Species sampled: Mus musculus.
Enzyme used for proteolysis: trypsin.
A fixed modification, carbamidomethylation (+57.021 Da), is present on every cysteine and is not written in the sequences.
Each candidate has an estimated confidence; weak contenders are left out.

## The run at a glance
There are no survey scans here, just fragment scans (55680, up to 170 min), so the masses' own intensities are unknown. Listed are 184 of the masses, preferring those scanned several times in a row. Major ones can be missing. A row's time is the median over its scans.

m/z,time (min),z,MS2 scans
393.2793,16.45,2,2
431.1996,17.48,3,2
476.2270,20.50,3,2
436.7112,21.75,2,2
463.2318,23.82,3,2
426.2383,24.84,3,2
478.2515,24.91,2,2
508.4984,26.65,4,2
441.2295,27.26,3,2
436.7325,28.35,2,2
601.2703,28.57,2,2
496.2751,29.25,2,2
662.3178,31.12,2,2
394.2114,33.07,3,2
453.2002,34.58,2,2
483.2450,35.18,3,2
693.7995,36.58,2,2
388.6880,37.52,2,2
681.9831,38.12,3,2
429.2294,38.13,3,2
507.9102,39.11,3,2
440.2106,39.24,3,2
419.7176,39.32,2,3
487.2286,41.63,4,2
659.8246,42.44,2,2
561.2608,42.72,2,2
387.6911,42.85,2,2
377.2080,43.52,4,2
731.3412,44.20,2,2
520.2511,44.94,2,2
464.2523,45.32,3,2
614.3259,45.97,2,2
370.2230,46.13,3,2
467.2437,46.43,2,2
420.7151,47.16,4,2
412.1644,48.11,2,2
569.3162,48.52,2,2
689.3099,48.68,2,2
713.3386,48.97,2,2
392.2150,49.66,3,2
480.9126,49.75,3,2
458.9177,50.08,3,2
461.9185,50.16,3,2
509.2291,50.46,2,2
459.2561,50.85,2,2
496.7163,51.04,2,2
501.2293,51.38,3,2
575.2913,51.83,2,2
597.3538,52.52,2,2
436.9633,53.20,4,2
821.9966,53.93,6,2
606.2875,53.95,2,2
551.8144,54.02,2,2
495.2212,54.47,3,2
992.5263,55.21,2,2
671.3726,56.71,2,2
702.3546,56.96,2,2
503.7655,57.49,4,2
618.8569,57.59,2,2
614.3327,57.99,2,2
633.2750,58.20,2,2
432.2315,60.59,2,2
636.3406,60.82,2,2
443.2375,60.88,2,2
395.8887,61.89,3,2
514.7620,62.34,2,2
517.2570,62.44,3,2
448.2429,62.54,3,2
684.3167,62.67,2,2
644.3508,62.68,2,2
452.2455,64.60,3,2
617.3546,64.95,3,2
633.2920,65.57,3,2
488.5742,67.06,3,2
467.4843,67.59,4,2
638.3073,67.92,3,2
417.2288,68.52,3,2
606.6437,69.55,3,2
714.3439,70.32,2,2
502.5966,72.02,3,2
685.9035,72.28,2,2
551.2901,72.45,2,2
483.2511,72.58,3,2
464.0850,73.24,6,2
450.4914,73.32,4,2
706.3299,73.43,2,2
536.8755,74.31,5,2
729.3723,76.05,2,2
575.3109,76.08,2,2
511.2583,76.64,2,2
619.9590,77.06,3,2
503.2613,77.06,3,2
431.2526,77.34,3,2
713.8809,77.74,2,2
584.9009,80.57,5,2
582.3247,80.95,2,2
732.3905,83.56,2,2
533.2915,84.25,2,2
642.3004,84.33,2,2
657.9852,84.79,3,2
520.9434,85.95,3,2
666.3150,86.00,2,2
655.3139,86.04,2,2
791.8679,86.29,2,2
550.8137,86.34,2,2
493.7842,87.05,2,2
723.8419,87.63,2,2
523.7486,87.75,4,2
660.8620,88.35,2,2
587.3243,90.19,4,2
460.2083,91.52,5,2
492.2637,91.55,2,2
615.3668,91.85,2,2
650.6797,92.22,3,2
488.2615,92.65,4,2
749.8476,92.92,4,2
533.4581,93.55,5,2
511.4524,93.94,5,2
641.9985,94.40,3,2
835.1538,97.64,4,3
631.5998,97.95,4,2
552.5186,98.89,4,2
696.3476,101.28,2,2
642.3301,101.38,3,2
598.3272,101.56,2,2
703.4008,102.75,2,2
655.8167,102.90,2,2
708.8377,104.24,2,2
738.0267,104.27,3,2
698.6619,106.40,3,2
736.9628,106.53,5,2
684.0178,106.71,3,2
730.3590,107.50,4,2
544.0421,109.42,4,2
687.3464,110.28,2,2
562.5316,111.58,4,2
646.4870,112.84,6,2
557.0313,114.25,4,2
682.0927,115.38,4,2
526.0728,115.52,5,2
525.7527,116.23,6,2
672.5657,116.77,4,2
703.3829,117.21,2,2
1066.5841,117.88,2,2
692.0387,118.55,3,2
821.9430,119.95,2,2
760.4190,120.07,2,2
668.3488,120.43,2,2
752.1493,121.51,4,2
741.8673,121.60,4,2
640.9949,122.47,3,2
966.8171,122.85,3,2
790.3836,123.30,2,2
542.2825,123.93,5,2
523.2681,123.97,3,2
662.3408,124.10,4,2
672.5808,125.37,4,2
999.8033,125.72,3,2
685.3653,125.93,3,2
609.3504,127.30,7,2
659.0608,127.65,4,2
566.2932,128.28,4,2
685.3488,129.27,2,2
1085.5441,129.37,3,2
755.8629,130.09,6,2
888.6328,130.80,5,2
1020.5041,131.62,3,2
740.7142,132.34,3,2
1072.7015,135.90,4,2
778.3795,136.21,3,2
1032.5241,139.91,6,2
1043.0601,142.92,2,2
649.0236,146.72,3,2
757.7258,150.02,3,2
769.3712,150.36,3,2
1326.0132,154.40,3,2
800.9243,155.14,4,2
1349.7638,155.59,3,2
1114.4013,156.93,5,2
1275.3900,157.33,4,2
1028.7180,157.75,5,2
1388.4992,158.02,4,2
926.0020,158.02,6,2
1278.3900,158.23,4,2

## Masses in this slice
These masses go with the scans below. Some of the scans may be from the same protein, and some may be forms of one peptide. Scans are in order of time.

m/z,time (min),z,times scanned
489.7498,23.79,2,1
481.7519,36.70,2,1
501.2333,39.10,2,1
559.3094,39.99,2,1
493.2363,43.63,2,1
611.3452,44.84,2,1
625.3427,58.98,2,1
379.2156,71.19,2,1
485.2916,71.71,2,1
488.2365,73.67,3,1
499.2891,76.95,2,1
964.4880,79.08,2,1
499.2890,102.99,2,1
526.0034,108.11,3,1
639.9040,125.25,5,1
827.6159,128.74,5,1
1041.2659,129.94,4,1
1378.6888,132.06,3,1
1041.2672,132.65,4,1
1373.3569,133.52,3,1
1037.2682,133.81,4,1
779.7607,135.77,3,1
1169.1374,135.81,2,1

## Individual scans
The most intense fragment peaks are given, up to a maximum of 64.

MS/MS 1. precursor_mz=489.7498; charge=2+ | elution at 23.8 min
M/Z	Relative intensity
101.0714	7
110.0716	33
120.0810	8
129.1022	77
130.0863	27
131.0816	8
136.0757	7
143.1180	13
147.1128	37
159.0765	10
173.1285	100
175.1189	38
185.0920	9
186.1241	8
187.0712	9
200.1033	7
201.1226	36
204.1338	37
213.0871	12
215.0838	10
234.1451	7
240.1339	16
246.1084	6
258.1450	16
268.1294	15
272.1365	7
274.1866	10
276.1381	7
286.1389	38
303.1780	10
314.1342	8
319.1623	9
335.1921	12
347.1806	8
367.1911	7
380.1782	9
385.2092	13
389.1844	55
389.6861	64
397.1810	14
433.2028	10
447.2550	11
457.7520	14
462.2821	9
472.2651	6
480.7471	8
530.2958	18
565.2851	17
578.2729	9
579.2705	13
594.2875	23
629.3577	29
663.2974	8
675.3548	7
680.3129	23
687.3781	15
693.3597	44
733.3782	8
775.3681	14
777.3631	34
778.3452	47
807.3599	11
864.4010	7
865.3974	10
Peaks accounted for: y1 (147.1128), y2 (204.1338), y3 (319.1623), y4 (447.2550), y5 (594.2875), y6 (693.3597), y6++ (347.1806), b2 (187.0712), b3 (286.1389), b4 (385.2092), b7 (775.3681), y1-H2O (129.1022), y1-NH3 (130.0863), y2-H2O (186.1241), y5-CH4SO (530.2958), y6-CH4SO (629.3577), y6-H2O (675.3548), b3-H2O (268.1294), b4-H2O (367.1911), a2 (159.0765), a3 (258.1450), prec-CH4SO++ (457.7520), prec-H2O++ (480.7471)
Call: [Formyl]-GTVVM[Oxidation]KDGK
Chance of being right: 70%
Not ruled out: GT[Formyl]VVM[Oxidation]KDGK (15%)
The peaks do not settle the modification site.
Protein: NAD(P) transhydrogenase, mitochondrial (Nnt, Q61941)

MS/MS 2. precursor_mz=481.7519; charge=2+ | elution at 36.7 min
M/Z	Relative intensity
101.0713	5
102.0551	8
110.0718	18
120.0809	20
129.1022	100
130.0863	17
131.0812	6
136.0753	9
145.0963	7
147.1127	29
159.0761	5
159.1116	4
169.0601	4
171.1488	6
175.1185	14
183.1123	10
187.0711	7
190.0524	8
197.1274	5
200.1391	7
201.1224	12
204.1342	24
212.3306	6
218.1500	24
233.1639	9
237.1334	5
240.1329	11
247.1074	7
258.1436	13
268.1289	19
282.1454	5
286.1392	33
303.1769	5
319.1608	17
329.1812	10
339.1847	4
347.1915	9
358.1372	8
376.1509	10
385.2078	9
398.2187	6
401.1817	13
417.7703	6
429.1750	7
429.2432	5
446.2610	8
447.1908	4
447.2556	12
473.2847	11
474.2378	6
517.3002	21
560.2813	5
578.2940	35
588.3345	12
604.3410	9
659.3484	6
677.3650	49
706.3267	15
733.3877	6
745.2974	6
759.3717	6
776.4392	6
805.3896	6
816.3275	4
Peaks accounted for: y1 (147.1127), y2 (204.1342), y3 (319.1608), y4 (447.2556), y5 (578.2940), y6 (677.3650), y6++ (339.1847), y7 (776.4392), b2 (187.0711), b3 (286.1392), b4 (385.2078), b7 (759.3717), y1-H2O (129.1022), y1-NH3 (130.0863), y4-H2O (429.2432), y5-H2O (560.2813), y6-H2O (659.3484), b2-H2O (169.0601), b3-H2O (268.1289), a2 (159.0761), a3 (258.1436), internal-VMKD (474.2378)
Call: [Formyl]-GTVVMKDGK
Chance of being right: 70%
Not ruled out: GT[Formyl]VVMKDGK (15%)
The peaks do not settle the modification site.
Protein: NAD(P) transhydrogenase, mitochondrial (Nnt, Q61941)

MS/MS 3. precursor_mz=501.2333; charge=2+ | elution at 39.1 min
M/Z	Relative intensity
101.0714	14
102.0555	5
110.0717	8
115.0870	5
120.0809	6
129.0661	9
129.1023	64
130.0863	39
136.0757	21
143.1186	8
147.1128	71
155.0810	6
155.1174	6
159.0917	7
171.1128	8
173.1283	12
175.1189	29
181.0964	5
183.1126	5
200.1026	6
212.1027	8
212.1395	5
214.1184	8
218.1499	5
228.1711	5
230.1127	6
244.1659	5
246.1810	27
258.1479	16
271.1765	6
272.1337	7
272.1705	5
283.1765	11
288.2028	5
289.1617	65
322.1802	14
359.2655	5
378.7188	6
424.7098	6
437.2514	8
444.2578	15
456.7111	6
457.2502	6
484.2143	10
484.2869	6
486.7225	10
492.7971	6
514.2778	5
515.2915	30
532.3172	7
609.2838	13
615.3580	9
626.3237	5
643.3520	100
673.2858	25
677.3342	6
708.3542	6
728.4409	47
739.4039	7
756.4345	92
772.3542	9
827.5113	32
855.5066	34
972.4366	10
Peaks accounted for: y1 (147.1128), y5 (673.2858), y6 (772.3542), b2 (129.0661), b3 (230.1127), y1-H2O (129.1023), y1-NH3 (130.0863), y2-H2O (258.1479), y5-CH4SO (609.2838), y6-CH4SO (708.3542), y8-H2O++ (456.7111), b3-H2O (212.1027), a2 (101.0714), immonium Y (136.0757)
Call: AGTVSM[Oxidation]YT[Formyl]K
Chance of being right: 50%
Not ruled out: AGTVS[Formyl]M[Oxidation]YTK (40%)
The peaks do not settle the modification site.
Protein: NAD(P) transhydrogenase, mitochondrial (Nnt, Q61941)

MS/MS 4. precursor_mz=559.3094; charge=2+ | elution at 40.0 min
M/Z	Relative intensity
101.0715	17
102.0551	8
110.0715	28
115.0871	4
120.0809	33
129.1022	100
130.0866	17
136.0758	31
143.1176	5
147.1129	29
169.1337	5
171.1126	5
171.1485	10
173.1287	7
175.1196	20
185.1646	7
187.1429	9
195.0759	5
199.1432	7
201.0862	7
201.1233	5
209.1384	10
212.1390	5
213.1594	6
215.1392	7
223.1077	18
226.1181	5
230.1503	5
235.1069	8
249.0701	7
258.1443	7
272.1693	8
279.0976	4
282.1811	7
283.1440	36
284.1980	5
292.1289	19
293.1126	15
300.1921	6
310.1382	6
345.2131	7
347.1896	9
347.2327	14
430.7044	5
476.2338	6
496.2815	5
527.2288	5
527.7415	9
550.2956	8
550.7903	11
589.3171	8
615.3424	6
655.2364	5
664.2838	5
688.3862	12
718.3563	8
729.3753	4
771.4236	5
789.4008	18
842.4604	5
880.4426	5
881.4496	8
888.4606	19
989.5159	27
Peaks accounted for: y1 (147.1129), y3 (347.1896), y4 (476.2338), y5 (589.3171), y6 (718.3563), y7 (789.4008), y8 (888.4606), y9 (989.5159), b2 (230.1503), b7 (771.4236), b8 (842.4604), y1-H2O (129.1022), y1-NH3 (130.0866), y2-H2O (258.1443), b2-H2O (212.1390), prec-H2O++ (550.2956), prec-NH3++ (550.7903), immonium E (102.0551)
Call: KTVAELEAEK
Chance of being right: 99%
Not ruled out: none found
Protein: NAD(P) transhydrogenase, mitochondrial (Nnt, Q61941)

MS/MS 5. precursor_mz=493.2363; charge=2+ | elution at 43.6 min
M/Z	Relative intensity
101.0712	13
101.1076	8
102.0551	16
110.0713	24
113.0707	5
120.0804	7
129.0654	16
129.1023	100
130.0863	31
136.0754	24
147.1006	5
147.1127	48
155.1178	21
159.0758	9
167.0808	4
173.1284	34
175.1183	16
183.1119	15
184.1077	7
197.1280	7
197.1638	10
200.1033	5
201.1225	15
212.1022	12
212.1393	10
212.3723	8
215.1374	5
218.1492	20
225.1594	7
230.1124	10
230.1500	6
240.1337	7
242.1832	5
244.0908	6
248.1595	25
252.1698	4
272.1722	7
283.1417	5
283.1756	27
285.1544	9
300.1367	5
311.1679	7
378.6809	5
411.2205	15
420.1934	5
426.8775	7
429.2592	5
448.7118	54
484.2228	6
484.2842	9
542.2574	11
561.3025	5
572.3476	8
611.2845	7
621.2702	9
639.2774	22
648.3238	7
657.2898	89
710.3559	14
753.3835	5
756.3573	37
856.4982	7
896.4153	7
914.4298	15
Peaks accounted for: y1 (147.1127), y2 (248.1595), y3 (411.2205), y4 (542.2574), y5 (657.2898), y6 (756.3573), y6++ (378.6809), y8 (914.4298), b2 (129.0654), b3 (230.1124), y1-H2O (129.1023), y1-NH3 (130.0863), y2-H2O (230.1500), y5-H2O (639.2774), y8-H2O (896.4153), y8-H2O++ (448.7118), b3-H2O (212.1022), b4-H2O (311.1679), a2 (101.0712), prec-H2O++ (484.2228), internal-GT (159.0758), internal-TV-CO (173.1284), internal-TV-H2O (183.1119), internal-TV (201.1225), immonium K (101.1076), immonium Y (136.0754)
Call: AGTVS[Formyl]MYTK
Chance of being right: 90%
Not ruled out: none found
Protein: NAD(P) transhydrogenase, mitochondrial (Nnt, Q61941)

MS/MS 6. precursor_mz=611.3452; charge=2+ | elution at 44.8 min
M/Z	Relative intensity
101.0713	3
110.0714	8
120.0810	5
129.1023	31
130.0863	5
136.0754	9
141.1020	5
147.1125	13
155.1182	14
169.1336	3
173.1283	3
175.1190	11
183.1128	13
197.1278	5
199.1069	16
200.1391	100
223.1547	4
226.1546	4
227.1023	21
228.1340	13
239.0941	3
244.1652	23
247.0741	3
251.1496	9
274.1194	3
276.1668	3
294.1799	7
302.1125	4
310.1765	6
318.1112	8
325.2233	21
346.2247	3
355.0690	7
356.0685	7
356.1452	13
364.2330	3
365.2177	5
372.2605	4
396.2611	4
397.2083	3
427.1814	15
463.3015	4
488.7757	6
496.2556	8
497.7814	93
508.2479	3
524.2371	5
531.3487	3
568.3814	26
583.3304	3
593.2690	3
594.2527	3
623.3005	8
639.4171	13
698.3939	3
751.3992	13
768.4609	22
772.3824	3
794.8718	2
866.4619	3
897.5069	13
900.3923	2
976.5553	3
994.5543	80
Peaks accounted for: y1 (147.1125), y2 (244.1652), y3 (372.2605), y5 (568.3814), y6 (639.4171), y7 (768.4609), y8 (897.5069), y9 (994.5543), y9++ (497.7814), b2 (228.1340), y1-H2O (129.1023), y1-NH3 (130.0863), y2-H2O (226.1546), y9-H2O++ (488.7757), a2 (200.1391), internal-PV-CO (169.1336), internal-PV (197.1278), internal-PE-CO (199.1069), internal-PE (227.1023), internal-PVK (325.2233), internal-PEE (356.1452), internal-APVK (396.2611), internal-EAPV (397.2083), internal-PEEA (427.1814), internal-PEEAP (524.2371), internal-PEEAPV (623.3005)
Call: NIPEEAPVKPK
Chance of being right: 99%
Not ruled out: none found
Protein: NAD(P) transhydrogenase, mitochondrial (Nnt, Q61941)

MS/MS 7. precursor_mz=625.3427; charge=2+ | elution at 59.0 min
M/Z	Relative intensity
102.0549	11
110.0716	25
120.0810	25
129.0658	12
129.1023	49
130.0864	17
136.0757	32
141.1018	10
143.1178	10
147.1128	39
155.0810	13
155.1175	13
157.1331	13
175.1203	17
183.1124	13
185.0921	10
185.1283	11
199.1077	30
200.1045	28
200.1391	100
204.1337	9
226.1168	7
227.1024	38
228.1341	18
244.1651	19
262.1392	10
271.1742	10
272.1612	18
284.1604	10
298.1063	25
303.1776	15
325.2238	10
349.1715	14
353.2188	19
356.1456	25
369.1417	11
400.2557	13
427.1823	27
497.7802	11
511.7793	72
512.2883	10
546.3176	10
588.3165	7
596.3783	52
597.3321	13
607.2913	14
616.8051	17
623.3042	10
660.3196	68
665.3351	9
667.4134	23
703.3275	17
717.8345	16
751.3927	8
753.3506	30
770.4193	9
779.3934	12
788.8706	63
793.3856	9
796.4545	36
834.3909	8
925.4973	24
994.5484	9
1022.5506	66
Compared with scan 6, the neutral mass is about 28.00 Da heavier. Shared peaks include that scan's b2, y1 and y2. Shifted by that mass: that scan's y3 to 400.2557, y5 to 596.3783, y6 to 667.4134, y7 to 796.4545, y8 to 925.4973.
Peaks accounted for: y1 (147.1128), y2 (244.1651), y3 (400.2557), y5 (596.3783), y6 (667.4134), y7 (796.4545), y8 (925.4973), y9 (1022.5506), y9++ (511.7793), b2 (228.1341), y1-H2O (129.1023), y1-NH3 (130.0864), a2 (200.1391), internal-PVK[Formyl] (353.2188), internal-PEE (356.1456), internal-PEEA (427.1823), internal-PEEAPV (623.3042), immonium E (102.0549)
Call: NIPEEAPVK[Formyl]PK
Chance of being right: 90%
Not ruled out: none found
Protein: NAD(P) transhydrogenase, mitochondrial (Nnt, Q61941)

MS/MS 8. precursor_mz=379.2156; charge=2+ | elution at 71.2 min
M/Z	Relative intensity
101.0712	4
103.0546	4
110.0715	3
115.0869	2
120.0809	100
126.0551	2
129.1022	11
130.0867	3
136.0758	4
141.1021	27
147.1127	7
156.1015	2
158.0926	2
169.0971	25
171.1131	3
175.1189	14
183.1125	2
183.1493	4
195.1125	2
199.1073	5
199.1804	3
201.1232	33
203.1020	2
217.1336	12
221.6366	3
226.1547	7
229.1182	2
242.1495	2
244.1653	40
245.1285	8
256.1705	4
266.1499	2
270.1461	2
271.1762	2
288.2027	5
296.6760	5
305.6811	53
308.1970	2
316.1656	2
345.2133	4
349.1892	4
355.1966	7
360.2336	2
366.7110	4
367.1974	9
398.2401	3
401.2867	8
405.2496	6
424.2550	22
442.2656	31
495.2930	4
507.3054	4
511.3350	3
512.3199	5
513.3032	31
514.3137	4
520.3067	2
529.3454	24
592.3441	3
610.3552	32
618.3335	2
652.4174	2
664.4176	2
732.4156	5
Peaks accounted for: y1 (147.1127), y2 (244.1653), y3 (345.2133), y4 (442.2656), y4++ (221.6366), y5 (513.3032), y6 (610.3552), y6++ (305.6811), b2 (245.1285), b3 (316.1656), y1-H2O (129.1022), y1-NH3 (130.0867), y2-H2O (226.1547), y4-H2O (424.2550), y5-H2O (495.2930), y6-H2O (592.3441), y6-H2O++ (296.6760), a2 (217.1336), internal-PA-CO (141.1021), internal-PA (169.0971), internal-PT-CO (171.1131), internal-PT (199.1073), internal-PAP (266.1499), internal-APT (270.1461), internal-PAPT (367.1974), immonium F (120.0809)
Call: FPAPTPK
Chance of being right: 99%
Not ruled out: none found
Protein: NAD(P) transhydrogenase, mitochondrial (Nnt, Q61941)

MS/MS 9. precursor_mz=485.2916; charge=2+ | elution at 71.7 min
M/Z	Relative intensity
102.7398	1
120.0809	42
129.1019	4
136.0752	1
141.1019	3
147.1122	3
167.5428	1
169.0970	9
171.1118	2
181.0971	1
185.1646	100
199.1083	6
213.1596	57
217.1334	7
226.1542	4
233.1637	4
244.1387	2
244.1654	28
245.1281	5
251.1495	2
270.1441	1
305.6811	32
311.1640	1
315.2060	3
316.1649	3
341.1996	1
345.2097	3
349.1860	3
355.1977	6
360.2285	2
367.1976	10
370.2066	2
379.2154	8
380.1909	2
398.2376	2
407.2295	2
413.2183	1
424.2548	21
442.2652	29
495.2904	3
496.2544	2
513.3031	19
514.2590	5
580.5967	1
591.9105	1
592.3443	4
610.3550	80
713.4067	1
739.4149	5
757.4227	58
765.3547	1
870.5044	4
Relative to scan 8, the neutral mass is about 212.15 Da heavier. The peaks in common include that scan's y1, y2, y3, y4, y5, y6 and y6++.
Peaks accounted for: y1 (147.1122), y2 (244.1654), y3 (345.2097), y4 (442.2652), y5 (513.3031), y6 (610.3550), y6++ (305.6811), y7 (757.4227), y7++ (379.2154), y8 (870.5044), b2 (213.1596), b3 (360.2285), y1-H2O (129.1019), y2-H2O (226.1542), y4-H2O (424.2548), y5-H2O (495.2904), y6-H2O (592.3443), y7-H2O (739.4149), y7-H2O++ (370.2066), a2 (185.1646), internal-PA-CO (141.1019), internal-PA (169.0970), internal-PT-CO (171.1118), internal-PT-H2O (181.0971), internal-PT (199.1083), internal-FP-CO (217.1334), internal-FP (245.1281), internal-APT (270.1441), internal-FPA (316.1649), internal-PAPT (367.1976), internal-FPAP (413.2183), immonium F (120.0809)
Call: VIFPAPTPK
Chance of being right: 99%
Not ruled out: none found
Protein: NAD(P) transhydrogenase, mitochondrial (Nnt, Q61941)

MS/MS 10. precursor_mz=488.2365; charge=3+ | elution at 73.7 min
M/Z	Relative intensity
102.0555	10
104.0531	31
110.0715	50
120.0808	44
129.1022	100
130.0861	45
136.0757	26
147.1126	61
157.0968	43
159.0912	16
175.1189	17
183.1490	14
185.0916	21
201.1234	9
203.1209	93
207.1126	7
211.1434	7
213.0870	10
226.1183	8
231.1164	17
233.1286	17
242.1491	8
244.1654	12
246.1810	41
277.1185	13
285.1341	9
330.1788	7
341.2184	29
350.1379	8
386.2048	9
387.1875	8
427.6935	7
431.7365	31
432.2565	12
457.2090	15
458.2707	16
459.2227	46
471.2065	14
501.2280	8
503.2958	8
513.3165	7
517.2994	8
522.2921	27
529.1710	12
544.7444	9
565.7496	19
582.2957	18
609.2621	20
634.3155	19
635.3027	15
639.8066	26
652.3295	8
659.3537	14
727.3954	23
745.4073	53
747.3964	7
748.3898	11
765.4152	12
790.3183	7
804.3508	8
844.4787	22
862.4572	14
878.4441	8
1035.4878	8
Peaks accounted for: y1 (147.1126), y2 (246.1810), y4 (522.2921), y5 (659.3537), y5++ (330.1788), y8 (1035.4878), y9++ (582.2957), y10++ (639.8066), y11+++ (459.2227), b2 (185.0916), b7 (804.3508), b8++ (471.2065), b9++ (544.7444), b10++ (609.2621), y1-H2O (129.1022), y1-NH3 (130.0861), a2 (157.0968), immonium E (102.0555), immonium H (110.0715), immonium F (120.0808)
Call: SPDKDNFHFEVK
Chance of being right: 99%
Not ruled out: none found
Protein: NAD(P) transhydrogenase, mitochondrial (Nnt, Q61941)

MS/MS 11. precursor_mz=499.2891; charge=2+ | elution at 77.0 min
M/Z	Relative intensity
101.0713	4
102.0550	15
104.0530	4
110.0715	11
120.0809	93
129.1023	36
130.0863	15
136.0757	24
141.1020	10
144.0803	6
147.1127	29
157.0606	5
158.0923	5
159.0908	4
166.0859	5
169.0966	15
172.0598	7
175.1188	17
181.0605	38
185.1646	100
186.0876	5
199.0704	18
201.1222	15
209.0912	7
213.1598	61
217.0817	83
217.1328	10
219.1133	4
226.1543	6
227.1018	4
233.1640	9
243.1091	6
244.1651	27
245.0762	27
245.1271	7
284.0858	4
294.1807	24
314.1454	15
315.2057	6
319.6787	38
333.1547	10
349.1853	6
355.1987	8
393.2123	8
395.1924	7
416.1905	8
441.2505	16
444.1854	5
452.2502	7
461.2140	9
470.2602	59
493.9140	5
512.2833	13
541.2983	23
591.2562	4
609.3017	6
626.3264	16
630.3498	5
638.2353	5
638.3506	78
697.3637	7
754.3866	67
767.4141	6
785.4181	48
Relative to scan 9, this peptide measures about 28.00 Da heavier. Shared peaks include scan 9's b2, y1 and y2. Moved by the same mass, divided by the ion's charge: scan 9's y4 to 470.2602, y5 to 541.2983, y6 to 638.3506, y6++ to 319.6787, y7 to 785.4181.
Peaks accounted for: y1 (147.1127), y2 (244.1651), y4 (470.2602), y5 (541.2983), y6 (638.3506), y6++ (319.6787), y7 (785.4181), y7++ (393.2123), b2 (213.1598), y1-H2O (129.1023), y1-NH3 (130.0863), y2-H2O (226.1543), y3-H2O (355.1987), y4-H2O (452.2502), y7-H2O (767.4141), a2 (185.1646), internal-PA-CO (141.1020), internal-PA (169.0966), internal-PT[Formyl]-H2O (209.0912), internal-FP-CO (217.1328), internal-PT[Formyl] (227.1018), internal-FP (245.1271), internal-PAPT[Formyl] (395.1924), immonium F (120.0809)
Call: VIFPAPT[Formyl]PK
Chance of being right: 90%
Not ruled out: none found
Protein: NAD(P) transhydrogenase, mitochondrial (Nnt, Q61941)

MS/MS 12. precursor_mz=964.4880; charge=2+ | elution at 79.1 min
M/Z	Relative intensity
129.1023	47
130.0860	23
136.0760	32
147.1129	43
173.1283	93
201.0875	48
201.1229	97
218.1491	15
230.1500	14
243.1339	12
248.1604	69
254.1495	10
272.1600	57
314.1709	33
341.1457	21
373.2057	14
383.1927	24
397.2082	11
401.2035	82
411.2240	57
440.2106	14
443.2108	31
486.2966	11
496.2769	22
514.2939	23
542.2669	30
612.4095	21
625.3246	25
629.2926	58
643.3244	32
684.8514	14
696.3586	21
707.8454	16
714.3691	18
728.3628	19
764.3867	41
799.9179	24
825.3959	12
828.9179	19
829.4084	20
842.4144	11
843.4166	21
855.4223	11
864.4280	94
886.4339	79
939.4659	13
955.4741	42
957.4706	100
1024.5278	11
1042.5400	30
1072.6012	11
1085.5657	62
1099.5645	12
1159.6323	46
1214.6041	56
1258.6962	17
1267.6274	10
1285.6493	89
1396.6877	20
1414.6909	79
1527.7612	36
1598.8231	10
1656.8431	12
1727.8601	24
Relative to scan 5, the neutral mass is about 942.50 Da heavier. Shared peaks include scan 5's y1, y2, y3 and y4.
Peaks accounted for: y1 (147.1129), y2 (248.1604), y3 (411.2240), y4 (542.2669), y5 (629.2926), y6 (728.3628), y7 (829.4084), y8 (886.4339), y9 (957.4706), y10 (1085.5657), y11 (1214.6041), y12 (1285.6493), y13 (1414.6909), y13++ (707.8454), y14 (1527.7612), y14++ (764.3867), y15 (1656.8431), y15++ (828.9179), y16 (1727.8601), y16++ (864.4280), b2 (201.1229), b3 (272.1600), b4 (401.2035), b5 (514.2939), b6 (643.3244), b7 (714.3691), b8 (843.4166), b10 (1042.5400), b11 (1099.5645), y1-H2O (129.1023), y1-NH3 (130.0860), y2-H2O (230.1500), y9-H2O (939.4659), y12-H2O (1267.6274), y13-H2O (1396.6877), y16-H2O++ (855.4223), b3-H2O (254.1495), b4-H2O (383.1927), b5-H2O (496.2769), b6-H2O (625.3246), b7-H2O (696.3586), b8-H2O (825.3959), b10-H2O (1024.5278), b14-H2O++ (684.8514), a2 (173.1283), a4 (373.2057), prec-H2O++ (955.4741), internal-AE (201.0875), internal-EL (243.1339), internal-AEL (314.1709), internal-AELE (443.2108), immonium Y (136.0760)
Call: TVAELEAEKAGTVSMYTK
Chance of being right: 99%
Not ruled out: none found
Protein: NAD(P) transhydrogenase, mitochondrial (Nnt, Q61941)

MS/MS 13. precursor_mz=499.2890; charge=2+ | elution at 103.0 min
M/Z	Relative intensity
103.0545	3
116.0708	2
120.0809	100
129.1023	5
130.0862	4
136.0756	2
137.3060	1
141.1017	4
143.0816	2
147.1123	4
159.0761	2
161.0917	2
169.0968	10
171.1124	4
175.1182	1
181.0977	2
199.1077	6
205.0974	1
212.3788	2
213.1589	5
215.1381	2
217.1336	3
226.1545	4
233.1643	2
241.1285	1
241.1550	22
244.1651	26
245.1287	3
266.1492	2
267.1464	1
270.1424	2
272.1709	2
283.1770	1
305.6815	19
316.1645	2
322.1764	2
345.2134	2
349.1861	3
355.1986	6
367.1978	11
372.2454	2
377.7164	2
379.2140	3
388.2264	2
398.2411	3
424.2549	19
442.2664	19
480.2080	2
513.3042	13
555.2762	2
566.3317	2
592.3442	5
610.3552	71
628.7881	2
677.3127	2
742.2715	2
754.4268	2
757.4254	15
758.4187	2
Compared with scan 9, this peptide measures about 27.99 Da heavier. Shared peaks include scan 9's y2, y3, y4, y5, y6, y6++, y7 and y7++. Shifted by that mass: that scan's b2 to 241.1550, b3 to 388.2264.
Peaks accounted for: y1 (147.1123), y2 (244.1651), y3 (345.2134), y4 (442.2664), y5 (513.3042), y6 (610.3552), y6++ (305.6815), y7 (757.4254), y7++ (379.2140), b2 (241.1550), b3 (388.2264), y1-H2O (129.1023), y1-NH3 (130.0862), y2-H2O (226.1545), y4-H2O (424.2549), y6-H2O (592.3442), a2 (213.1589), internal-PA-CO (141.1017), internal-PA (169.0968), internal-PT-CO (171.1124), internal-PT-H2O (181.0977), internal-PT (199.1077), internal-FP-CO (217.1336), internal-FP (245.1287), internal-PAP (266.1492), internal-APT (270.1424), internal-FPA (316.1645), internal-PAPT (367.1978), immonium F (120.0809)
Call: [Formyl]-VIFPAPTPK
Chance of being right: 85%
Not ruled out: none found
Protein: NAD(P) transhydrogenase, mitochondrial (Nnt, Q61941)

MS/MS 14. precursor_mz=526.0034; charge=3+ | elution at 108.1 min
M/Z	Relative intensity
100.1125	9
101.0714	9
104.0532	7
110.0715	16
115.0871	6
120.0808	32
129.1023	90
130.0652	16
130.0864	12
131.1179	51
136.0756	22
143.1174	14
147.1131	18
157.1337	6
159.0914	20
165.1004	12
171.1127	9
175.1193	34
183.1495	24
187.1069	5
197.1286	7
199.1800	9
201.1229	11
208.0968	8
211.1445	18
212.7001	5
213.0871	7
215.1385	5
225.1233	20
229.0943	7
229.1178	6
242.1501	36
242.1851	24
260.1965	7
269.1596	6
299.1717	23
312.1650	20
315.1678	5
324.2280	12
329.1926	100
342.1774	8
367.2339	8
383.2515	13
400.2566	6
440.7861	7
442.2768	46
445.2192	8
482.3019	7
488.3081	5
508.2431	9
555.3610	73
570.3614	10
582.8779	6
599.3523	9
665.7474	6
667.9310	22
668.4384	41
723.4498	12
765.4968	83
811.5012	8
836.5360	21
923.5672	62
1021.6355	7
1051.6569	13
Peaks accounted for: y1 (175.1193), y3 (329.1926), y3++ (165.1004), y4 (442.2768), y5 (555.3610), y6 (668.4384), y7 (765.4968), y7++ (383.2515), y8 (836.5360), y9 (923.5672), y10 (1051.6569), y11++ (582.8779), y13++ (667.9310), y14+++ (488.3081), b2 (242.1501), b3 (299.1717), b8 (811.5012), b10 (1021.6355), y3-NH3 (312.1650), b2-NH3 (225.1233), internal-GI-CO (143.1174), internal-GI (171.1127), internal-PL-CO (183.1495), internal-PL (211.1445), internal-LK (242.1851), internal-PLL (324.2280), internal-LKSA (400.2566), immonium Q (101.0714)
Call: LQGILKSAPLLLPGR
Chance of being right: 99%
Not ruled out: none found
Protein: NAD(P) transhydrogenase, mitochondrial (Nnt, Q61941)

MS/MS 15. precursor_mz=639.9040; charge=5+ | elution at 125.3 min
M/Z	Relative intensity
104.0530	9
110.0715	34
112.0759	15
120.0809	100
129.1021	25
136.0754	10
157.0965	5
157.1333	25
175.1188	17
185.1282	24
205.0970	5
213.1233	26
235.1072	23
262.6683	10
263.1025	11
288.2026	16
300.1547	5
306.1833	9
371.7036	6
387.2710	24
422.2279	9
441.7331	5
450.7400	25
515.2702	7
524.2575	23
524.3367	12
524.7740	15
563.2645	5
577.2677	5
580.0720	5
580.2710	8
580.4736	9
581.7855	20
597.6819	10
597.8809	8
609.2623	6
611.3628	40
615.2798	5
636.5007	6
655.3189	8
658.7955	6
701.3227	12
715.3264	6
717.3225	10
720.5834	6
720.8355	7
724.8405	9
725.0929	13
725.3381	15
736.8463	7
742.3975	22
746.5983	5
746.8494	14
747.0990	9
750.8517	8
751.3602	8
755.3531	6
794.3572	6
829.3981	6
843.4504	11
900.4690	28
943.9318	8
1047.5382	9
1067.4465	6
Peaks accounted for: y1 (175.1188), y2 (288.2026), y3 (387.2710), y4 (524.3367), y4++ (262.6683), y5 (611.3628), y5++ (306.1833), y6 (742.3975), y6++ (371.7036), y7 (843.4504), y7++ (422.2279), y8 (900.4690), y8++ (450.7400), y9 (1047.5382), y10++ (581.7855), y11++ (655.3189), y24^5 (580.0720), b2 (213.1233), b3 (300.1547), b7 (755.3531), b10++ (577.2677), b12++ (715.3264), b16++ (943.9318), y8-H2O++ (441.7331), y9-H2O++ (515.2702), a2 (185.1282), prec-NH3^5 (636.5007), internal-FG (205.0970), internal-DF-CO (235.1072), internal-DF (263.1025), internal-PDKDNF (717.3225), immonium M (104.0530), immonium H (110.0715), immonium F (120.0809), y24^5 M+1 (580.2710), y24^5 M+2 (580.4736)
Call: [Formyl]-AISPDKDNFHFEVKDDFDFGTMSHVIR
Chance of being right: 80%
Not ruled out: AIS[Formyl]PDKDNFHFEVKDDFDFGTMSHVIR (5%)
The peaks do not settle the modification site.
Protein: NAD(P) transhydrogenase, mitochondrial (Nnt, Q61941)

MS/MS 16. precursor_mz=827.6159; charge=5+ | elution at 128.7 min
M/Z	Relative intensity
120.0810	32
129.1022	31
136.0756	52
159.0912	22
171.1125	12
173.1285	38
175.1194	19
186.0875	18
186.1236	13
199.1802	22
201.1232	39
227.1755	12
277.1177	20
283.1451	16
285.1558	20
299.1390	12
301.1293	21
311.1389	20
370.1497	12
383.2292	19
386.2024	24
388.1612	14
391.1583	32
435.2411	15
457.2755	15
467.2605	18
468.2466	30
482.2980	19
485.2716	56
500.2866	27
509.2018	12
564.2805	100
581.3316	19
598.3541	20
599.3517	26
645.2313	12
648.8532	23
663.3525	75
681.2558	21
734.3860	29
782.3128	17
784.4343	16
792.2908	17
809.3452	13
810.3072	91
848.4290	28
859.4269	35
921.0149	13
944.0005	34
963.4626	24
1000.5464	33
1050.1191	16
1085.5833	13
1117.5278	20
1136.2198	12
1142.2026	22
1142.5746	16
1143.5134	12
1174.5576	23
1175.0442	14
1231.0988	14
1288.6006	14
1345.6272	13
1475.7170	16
Peaks accounted for: y1 (175.1194), y3 (435.2411), y4 (564.2805), y5 (663.3525), y6 (734.3860), y7 (848.4290), y8 (963.4626), b2 (201.1232), b4 (386.2024), b5 (485.2716), b6 (598.3541), y5-CH4SO (599.3517), y7-CH4SO (784.4343), b5-H2O (467.2605), b5-NH3 (468.2466), b6-NH3 (581.3316), a2 (173.1285), a5 (457.2755), internal-AGG (186.0875), internal-ANV (285.1558), immonium Y (136.0756)
Call: SLANVILGGYGTTSTAGGKPMEISGTHTEINLDNAVEM[Oxidation]IR
Chance of being right: 90%
Not ruled out: none found
Protein: NAD(P) transhydrogenase, mitochondrial (Nnt, Q61941)

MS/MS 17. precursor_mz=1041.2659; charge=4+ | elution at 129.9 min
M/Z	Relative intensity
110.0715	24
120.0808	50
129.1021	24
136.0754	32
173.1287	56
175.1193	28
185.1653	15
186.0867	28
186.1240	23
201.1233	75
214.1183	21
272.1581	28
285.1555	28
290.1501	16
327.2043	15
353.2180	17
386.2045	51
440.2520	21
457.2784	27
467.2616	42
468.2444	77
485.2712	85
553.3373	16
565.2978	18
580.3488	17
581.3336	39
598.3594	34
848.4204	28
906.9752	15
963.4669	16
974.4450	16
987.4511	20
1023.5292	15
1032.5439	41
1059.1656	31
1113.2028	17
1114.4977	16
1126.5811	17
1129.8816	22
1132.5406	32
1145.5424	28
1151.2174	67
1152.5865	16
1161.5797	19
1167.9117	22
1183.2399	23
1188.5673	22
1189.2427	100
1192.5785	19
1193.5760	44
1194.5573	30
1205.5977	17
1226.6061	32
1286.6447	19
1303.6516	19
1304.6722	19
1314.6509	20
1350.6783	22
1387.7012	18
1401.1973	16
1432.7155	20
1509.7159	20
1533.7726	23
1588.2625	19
Peaks accounted for: y1 (175.1193), y7 (848.4204), y8 (963.4669), y11 (1303.6516), y12 (1432.7155), y13 (1533.7726), y21++ (1193.5760), y24++ (1314.6509), y31+++ (1113.2028), y33+++ (1151.2174), y35+++ (1226.6061), b2 (201.1233), b3 (272.1581), b4 (386.2045), b5 (485.2712), b6 (598.3594), y11-NH3 (1286.6447), y21-CH4SO++ (1161.5797), b5-H2O (467.2616), b5-NH3 (468.2444), b6-H2O (580.3488), b6-NH3 (581.3336), a2 (173.1287), a5 (457.2784), internal-AN (186.0867), internal-GK (186.1240), internal-NV (214.1183), internal-ANV (285.1555), internal-NVI (327.2043), immonium H (110.0715), immonium Y (136.0754)
Call: SLANVILGGYGTTS[Formyl]TAGGKPMEISGTHTEINLDNAVEM[Oxidation]IR
Chance of being right: 15%
Not ruled out: SLANVILGGYGTT[Formyl]STAGGKPMEISGTHTEINLDNAVEM[Oxidation]IR (10%); SLANVILGGYGT[Formyl]TSTAGGKPMEISGTHTEINLDNAVEM[Oxidation]IR (10%); SLANVILGGYGTTST[Formyl]AGGKPMEISGTHTEINLDNAVEM[Oxidation]IR (10%)
The peaks do not settle the modification site.
Protein: NAD(P) transhydrogenase, mitochondrial (Nnt, Q61941), if the peptide is right

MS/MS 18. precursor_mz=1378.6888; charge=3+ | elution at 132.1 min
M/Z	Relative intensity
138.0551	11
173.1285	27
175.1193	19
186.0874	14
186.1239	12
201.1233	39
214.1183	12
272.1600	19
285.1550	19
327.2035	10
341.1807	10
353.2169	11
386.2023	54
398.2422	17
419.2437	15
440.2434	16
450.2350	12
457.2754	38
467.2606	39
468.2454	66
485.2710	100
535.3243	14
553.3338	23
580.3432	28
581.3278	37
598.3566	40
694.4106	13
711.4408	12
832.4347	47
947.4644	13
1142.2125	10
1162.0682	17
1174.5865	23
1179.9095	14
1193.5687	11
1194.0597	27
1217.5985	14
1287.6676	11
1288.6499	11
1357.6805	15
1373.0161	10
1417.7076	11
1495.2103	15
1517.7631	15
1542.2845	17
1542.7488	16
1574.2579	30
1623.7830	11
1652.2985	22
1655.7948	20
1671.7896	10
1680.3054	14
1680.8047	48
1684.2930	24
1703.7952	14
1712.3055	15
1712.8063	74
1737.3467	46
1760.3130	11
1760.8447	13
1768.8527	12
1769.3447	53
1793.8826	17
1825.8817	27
Same neutral mass as scan 16, in a different charge state, but 3 min later. A modification may sit on another residue here, which would move the fragments between the two sites. The peaks in common include scan 16's b2, b4, b5, b6 and y1.
Peaks accounted for: y1 (175.1193), y3 (419.2437), y7 (832.4347), y8 (947.4644), y10 (1174.5865), y11 (1287.6676), y13 (1517.7631), y21++ (1193.5687), y33++ (1712.3055), y34++ (1768.8527), b2 (201.1233), b3 (272.1600), b4 (386.2023), b5 (485.2710), b6 (598.3566), b7 (711.4408), b36++ (1793.8826), y33-CH4SO++ (1680.3054), y33-NH3++ (1703.7952), b5-H2O (467.2606), b5-NH3 (468.2454), b6-H2O (580.3432), b6-NH3 (581.3278), b7-NH3 (694.4106), a2 (173.1285), a5 (457.2754), prec-NH3+++ (1373.0161), internal-AN (186.0874), internal-GK (186.1239), internal-NV (214.1183), internal-ANV (285.1550), internal-NVI (327.2035), internal-LANV (398.2422), y33-CH4SO++ M+1 (1680.8047)
Call: SLANVILGGYGTTSTAGGKPM[Oxidation]EISGTHTEINLDNAVEMIR
Chance of being right: 90%
Not ruled out: none found
Protein: NAD(P) transhydrogenase, mitochondrial (Nnt, Q61941)

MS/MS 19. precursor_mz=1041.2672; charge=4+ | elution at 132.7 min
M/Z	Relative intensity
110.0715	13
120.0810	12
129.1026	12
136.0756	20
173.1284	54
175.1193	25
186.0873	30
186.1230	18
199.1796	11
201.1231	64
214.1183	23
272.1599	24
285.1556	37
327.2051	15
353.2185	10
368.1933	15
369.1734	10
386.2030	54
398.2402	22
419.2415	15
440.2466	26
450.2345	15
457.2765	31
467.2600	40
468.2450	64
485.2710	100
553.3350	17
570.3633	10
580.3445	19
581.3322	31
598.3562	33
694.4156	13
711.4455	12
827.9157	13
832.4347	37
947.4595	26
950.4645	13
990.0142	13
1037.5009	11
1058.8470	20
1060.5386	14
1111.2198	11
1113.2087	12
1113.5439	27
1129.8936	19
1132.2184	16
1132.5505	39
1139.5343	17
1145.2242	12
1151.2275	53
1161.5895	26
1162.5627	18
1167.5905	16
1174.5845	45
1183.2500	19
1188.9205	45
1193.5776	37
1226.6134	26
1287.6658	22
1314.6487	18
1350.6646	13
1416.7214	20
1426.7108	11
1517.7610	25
Peaks accounted for: y1 (175.1193), y3 (419.2415), y7 (832.4347), y8 (947.4595), y9 (1060.5386), y10 (1174.5845), y11 (1287.6658), y12 (1416.7214), y13 (1517.7610), y14++ (827.9157), y17++ (950.4645), y21++ (1193.5776), y24++ (1314.6487), y30+++ (1058.8470), y31+++ (1113.2087), y32+++ (1132.2184), y33+++ (1151.2275), y34+++ (1188.9205), y35+++ (1226.6134), b2 (201.1231), b3 (272.1599), b4 (386.2030), b5 (485.2710), b6 (598.3562), b7 (711.4455), b4-H2O (368.1933), b4-NH3 (369.1734), b5-H2O (467.2600), b5-NH3 (468.2450), b6-H2O (580.3445), b6-NH3 (581.3322), b7-NH3 (694.4156), a2 (173.1284), a5 (457.2765), a6 (570.3633), internal-AN (186.0873), internal-GK (186.1230), internal-NV (214.1183), internal-ANV (285.1556), internal-NVI (327.2051), internal-LANV (398.2402), immonium H (110.0715), immonium Y (136.0756), y31+++ M+1 (1113.5439), y32+++ M+1 (1132.5505)
Call: SLANVILGGYGTTS[Formyl]TAGGKPM[Oxidation]EISGTHTEINLDNAVEMIR
Chance of being right: 30%
Not ruled out: SLANVILGGYGTT[Formyl]STAGGKPM[Oxidation]EISGTHTEINLDNAVEMIR (15%); SLANVILGGYGT[Formyl]TSTAGGKPM[Oxidation]EISGTHTEINLDNAVEMIR (15%); SLANVILGGYGTTST[Formyl]AGGKPM[Oxidation]EISGTHTEINLDNAVEMIR (15%)
The peaks do not settle the modification site.
Protein: NAD(P) transhydrogenase, mitochondrial (Nnt, Q61941), if the peptide is right

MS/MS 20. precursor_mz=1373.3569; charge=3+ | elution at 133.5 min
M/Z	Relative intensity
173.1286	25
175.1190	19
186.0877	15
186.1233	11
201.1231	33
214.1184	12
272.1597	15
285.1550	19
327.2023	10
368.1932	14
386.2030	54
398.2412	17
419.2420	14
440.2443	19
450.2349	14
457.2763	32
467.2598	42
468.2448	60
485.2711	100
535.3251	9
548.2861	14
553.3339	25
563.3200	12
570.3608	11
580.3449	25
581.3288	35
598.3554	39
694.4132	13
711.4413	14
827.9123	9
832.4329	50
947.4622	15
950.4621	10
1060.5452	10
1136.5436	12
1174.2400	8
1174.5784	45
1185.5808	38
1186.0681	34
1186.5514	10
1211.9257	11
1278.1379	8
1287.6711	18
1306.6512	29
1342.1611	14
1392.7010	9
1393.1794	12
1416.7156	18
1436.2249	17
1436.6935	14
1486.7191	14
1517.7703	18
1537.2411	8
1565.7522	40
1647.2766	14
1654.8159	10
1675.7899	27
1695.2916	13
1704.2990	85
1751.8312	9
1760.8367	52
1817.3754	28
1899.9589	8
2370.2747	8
Relative to scan 16, the neutral mass is about 15.99 Da lighter. Recurring here: scan 16's b2, b4, b5, b6 and y1. Moved by the same mass: that scan's y3 to 419.2420, y4 to 548.2861, y7 to 832.4329, y8 to 947.4622.
Peaks accounted for: y1 (175.1190), y3 (419.2420), y4 (548.2861), y7 (832.4329), y8 (947.4622), y9 (1060.5452), y10 (1174.5784), y11 (1287.6711), y12 (1416.7156), y13 (1517.7703), y14 (1654.8159), y14++ (827.9123), y17++ (950.4621), y21++ (1185.5808), y23++ (1278.1379), y24++ (1306.6512), y25++ (1342.1611), y26++ (1392.7010), y27++ (1436.2249), y28++ (1486.7191), y29++ (1537.2411), y30++ (1565.7522), y31++ (1647.2766), y32++ (1675.7899), y33++ (1704.2990), y34++ (1760.8367), y35++ (1817.3754), b2 (201.1231), b3 (272.1597), b4 (386.2030), b5 (485.2711), b6 (598.3554), b7 (711.4413), y33-H2O++ (1695.2916), y34-H2O++ (1751.8312), b4-H2O (368.1932), b5-H2O (467.2598), b5-NH3 (468.2448), b6-H2O (580.3449), b6-NH3 (581.3288), b7-NH3 (694.4132), a2 (173.1286), a5 (457.2763), a6 (570.3608), internal-AN (186.0877), internal-GK (186.1233), internal-NV (214.1184), internal-ANV (285.1550), internal-NVI (327.2023), internal-LANV (398.2412)
Call: SLANVILGGYGTTSTAGGKPMEISGTHTEINLDNAVEMIR
Chance of being right: 99%
Not ruled out: none found
Protein: NAD(P) transhydrogenase, mitochondrial (Nnt, Q61941)

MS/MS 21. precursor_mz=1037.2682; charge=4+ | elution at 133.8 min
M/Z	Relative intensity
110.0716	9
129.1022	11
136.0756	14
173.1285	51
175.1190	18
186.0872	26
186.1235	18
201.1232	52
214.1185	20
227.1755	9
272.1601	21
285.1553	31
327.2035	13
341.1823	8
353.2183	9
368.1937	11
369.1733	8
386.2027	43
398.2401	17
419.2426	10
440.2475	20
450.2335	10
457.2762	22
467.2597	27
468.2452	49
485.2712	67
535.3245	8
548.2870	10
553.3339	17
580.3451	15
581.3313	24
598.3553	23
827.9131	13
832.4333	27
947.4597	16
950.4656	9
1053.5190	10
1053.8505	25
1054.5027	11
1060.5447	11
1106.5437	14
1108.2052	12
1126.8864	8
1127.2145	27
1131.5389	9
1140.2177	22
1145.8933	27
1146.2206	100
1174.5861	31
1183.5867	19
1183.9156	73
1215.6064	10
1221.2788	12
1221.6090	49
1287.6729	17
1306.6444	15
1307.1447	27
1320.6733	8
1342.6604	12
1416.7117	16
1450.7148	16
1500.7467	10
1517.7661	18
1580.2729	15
Peaks accounted for: y1 (175.1190), y3 (419.2426), y4 (548.2870), y7 (832.4333), y8 (947.4597), y9 (1060.5447), y10 (1174.5861), y11 (1287.6729), y12 (1416.7117), y13 (1517.7661), y14++ (827.9131), y17++ (950.4656), y24++ (1306.6444), b2 (201.1232), b3 (272.1601), b4 (386.2027), b5 (485.2712), b6 (598.3553), b4-H2O (368.1937), b4-NH3 (369.1733), b5-H2O (467.2597), b5-NH3 (468.2452), b6-H2O (580.3451), b6-NH3 (581.3313), a2 (173.1285), a5 (457.2762), internal-AN (186.0872), internal-GK (186.1235), internal-NV (214.1185), internal-IL (227.1755), internal-ANV (285.1553), internal-NVI (327.2035), internal-LANV (398.2401), immonium H (110.0716), immonium Y (136.0756), y24++ M+1 (1307.1447)
Call: SLANVILGGYGTTS[Formyl]TAGGKPMEISGTHTEINLDNAVEMIR
Chance of being right: 25%
Not ruled out: SLANVILGGYGT[Formyl]TSTAGGKPMEISGTHTEINLDNAVEMIR (25%); SLANVILGGYGTT[Formyl]STAGGKPMEISGTHTEINLDNAVEMIR (15%); SLANVILGGYGTTST[Formyl]AGGKPMEISGTHTEINLDNAVEMIR (15%)
The peaks do not settle the modification site.
Protein: NAD(P) transhydrogenase, mitochondrial (Nnt, Q61941)

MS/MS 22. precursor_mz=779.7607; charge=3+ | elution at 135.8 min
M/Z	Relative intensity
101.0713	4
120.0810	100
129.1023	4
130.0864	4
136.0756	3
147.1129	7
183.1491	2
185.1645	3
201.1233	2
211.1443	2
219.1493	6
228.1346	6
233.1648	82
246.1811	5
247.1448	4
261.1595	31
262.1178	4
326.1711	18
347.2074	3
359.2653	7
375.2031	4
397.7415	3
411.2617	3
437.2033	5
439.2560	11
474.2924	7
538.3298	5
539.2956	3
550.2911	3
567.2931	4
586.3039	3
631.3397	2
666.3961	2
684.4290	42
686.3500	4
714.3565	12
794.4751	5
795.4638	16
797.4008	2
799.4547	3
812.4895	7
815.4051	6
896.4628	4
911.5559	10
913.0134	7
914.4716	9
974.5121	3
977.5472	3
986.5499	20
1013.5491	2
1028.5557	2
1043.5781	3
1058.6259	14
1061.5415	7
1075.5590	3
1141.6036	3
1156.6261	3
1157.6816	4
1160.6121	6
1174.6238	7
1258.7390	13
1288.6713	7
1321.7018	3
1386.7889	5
Peaks accounted for: y1 (147.1129), y10 (1028.5557), y1-H2O (129.1023), y1-NH3 (130.0864), a2 (185.1645), internal-IGG (228.1346), immonium F (120.0810), immonium Y (136.0756)
Call: IVAYLGTYIGGVTFSGSLVAYGK as its M+1 isotope
Chance of being right: 35%
Not ruled out: none found
Protein: NAD(P) transhydrogenase, mitochondrial (Nnt, Q61941), if the peptide is right

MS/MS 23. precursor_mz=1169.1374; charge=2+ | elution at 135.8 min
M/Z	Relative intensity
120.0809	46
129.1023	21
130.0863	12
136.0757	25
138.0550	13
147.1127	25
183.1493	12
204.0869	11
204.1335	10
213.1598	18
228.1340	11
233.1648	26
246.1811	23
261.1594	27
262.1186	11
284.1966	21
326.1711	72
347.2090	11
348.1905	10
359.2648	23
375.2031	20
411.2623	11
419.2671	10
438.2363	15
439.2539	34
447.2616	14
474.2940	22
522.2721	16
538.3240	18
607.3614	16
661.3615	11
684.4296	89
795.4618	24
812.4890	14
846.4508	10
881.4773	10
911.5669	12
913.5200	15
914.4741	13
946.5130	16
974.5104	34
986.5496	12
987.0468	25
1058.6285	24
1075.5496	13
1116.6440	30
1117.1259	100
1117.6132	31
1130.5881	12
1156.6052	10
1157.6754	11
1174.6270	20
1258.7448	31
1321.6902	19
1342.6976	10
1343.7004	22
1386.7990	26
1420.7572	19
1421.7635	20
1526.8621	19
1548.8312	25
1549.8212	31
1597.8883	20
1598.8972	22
Peaks accounted for: y1 (147.1127), y2 (204.1335), y4 (438.2363), y14 (1342.6976), b2 (213.1598), b3 (284.1966), b4 (447.2616), b8 (881.4773), y1-H2O (129.1023), y1-NH3 (130.0863), a4 (419.2671), immonium F (120.0809), immonium Y (136.0757), y14 M+1 (1343.7004)
Call: IVAYLGTYIGGVTFSGSLVAYGK as its M+1 isotope
Chance of being right: 85%
Not ruled out: none found
Protein: NAD(P) transhydrogenase, mitochondrial (Nnt, Q61941)

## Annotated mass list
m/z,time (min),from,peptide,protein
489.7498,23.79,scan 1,[Formyl]-GTVVM[Oxidation]KDGK (site uncertain),Nnt
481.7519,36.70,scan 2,[Formyl]-GTVVMKDGK (site uncertain),Nnt
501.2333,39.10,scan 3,AGTVSM[Oxidation]YT[Formyl]K (site uncertain),Nnt
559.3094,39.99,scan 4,KTVAELEAEK,Nnt
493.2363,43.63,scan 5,AGTVS[Formyl]MYTK,Nnt
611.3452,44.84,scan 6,NIPEEAPVKPK,Nnt
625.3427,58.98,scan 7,NIPEEAPVK[Formyl]PK,Nnt
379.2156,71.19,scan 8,FPAPTPK,Nnt
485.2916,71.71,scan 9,VIFPAPTPK,Nnt
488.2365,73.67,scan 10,SPDKDNFHFEVK,Nnt
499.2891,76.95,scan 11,VIFPAPT[Formyl]PK,Nnt
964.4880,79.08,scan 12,TVAELEAEKAGTVSMYTK,Nnt
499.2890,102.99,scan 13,[Formyl]-VIFPAPTPK,Nnt
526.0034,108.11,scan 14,LQGILKSAPLLLPGR,Nnt
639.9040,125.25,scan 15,[Formyl]-AISPDKDNFHFEVKDDFDFGTMSHVIR (site uncertain),Nnt
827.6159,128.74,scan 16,SLANVILGGYGTTSTAGGKPMEISGTHTEINLDNAVEM[Oxidation]IR,Nnt
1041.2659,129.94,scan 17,SLANVILGGYGTTS[Formyl]TAGGKPMEISGTHTEINLDNAVEM[Oxidation]IR (only a guess),"Nnt, if the peptide is right"
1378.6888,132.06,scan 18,SLANVILGGYGTTSTAGGKPM[Oxidation]EISGTHTEINLDNAVEMIR,Nnt
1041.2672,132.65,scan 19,SLANVILGGYGTTS[Formyl]TAGGKPM[Oxidation]EISGTHTEINLDNAVEMIR (only a guess),"Nnt, if the peptide is right"
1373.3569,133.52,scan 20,SLANVILGGYGTTSTAGGKPMEISGTHTEINLDNAVEMIR,Nnt
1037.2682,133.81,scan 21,SLANVILGGYGTTS[Formyl]TAGGKPMEISGTHTEINLDNAVEMIR (site uncertain),Nnt
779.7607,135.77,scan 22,IVAYLGTYIGGVTFSGSLVAYGK as its M+1 isotope (only a guess),"Nnt, if the peptide is right"
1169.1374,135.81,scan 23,IVAYLGTYIGGVTFSGSLVAYGK as its M+1 isotope,Nnt

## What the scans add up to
- Scans 1, 2, 3, 4, 5, 6, 7, 8, 9, 10, 11, 12, 13, 14, 15, 16, 18, 20, 21 and 23: 12 peptides of NAD(P) transhydrogenase, mitochondrial (Nnt, Q61941). These scans cover residues 398-471, 740-777 and 883-922 of its 1086 residues. Scans 17, 19 and 22 may belong here too.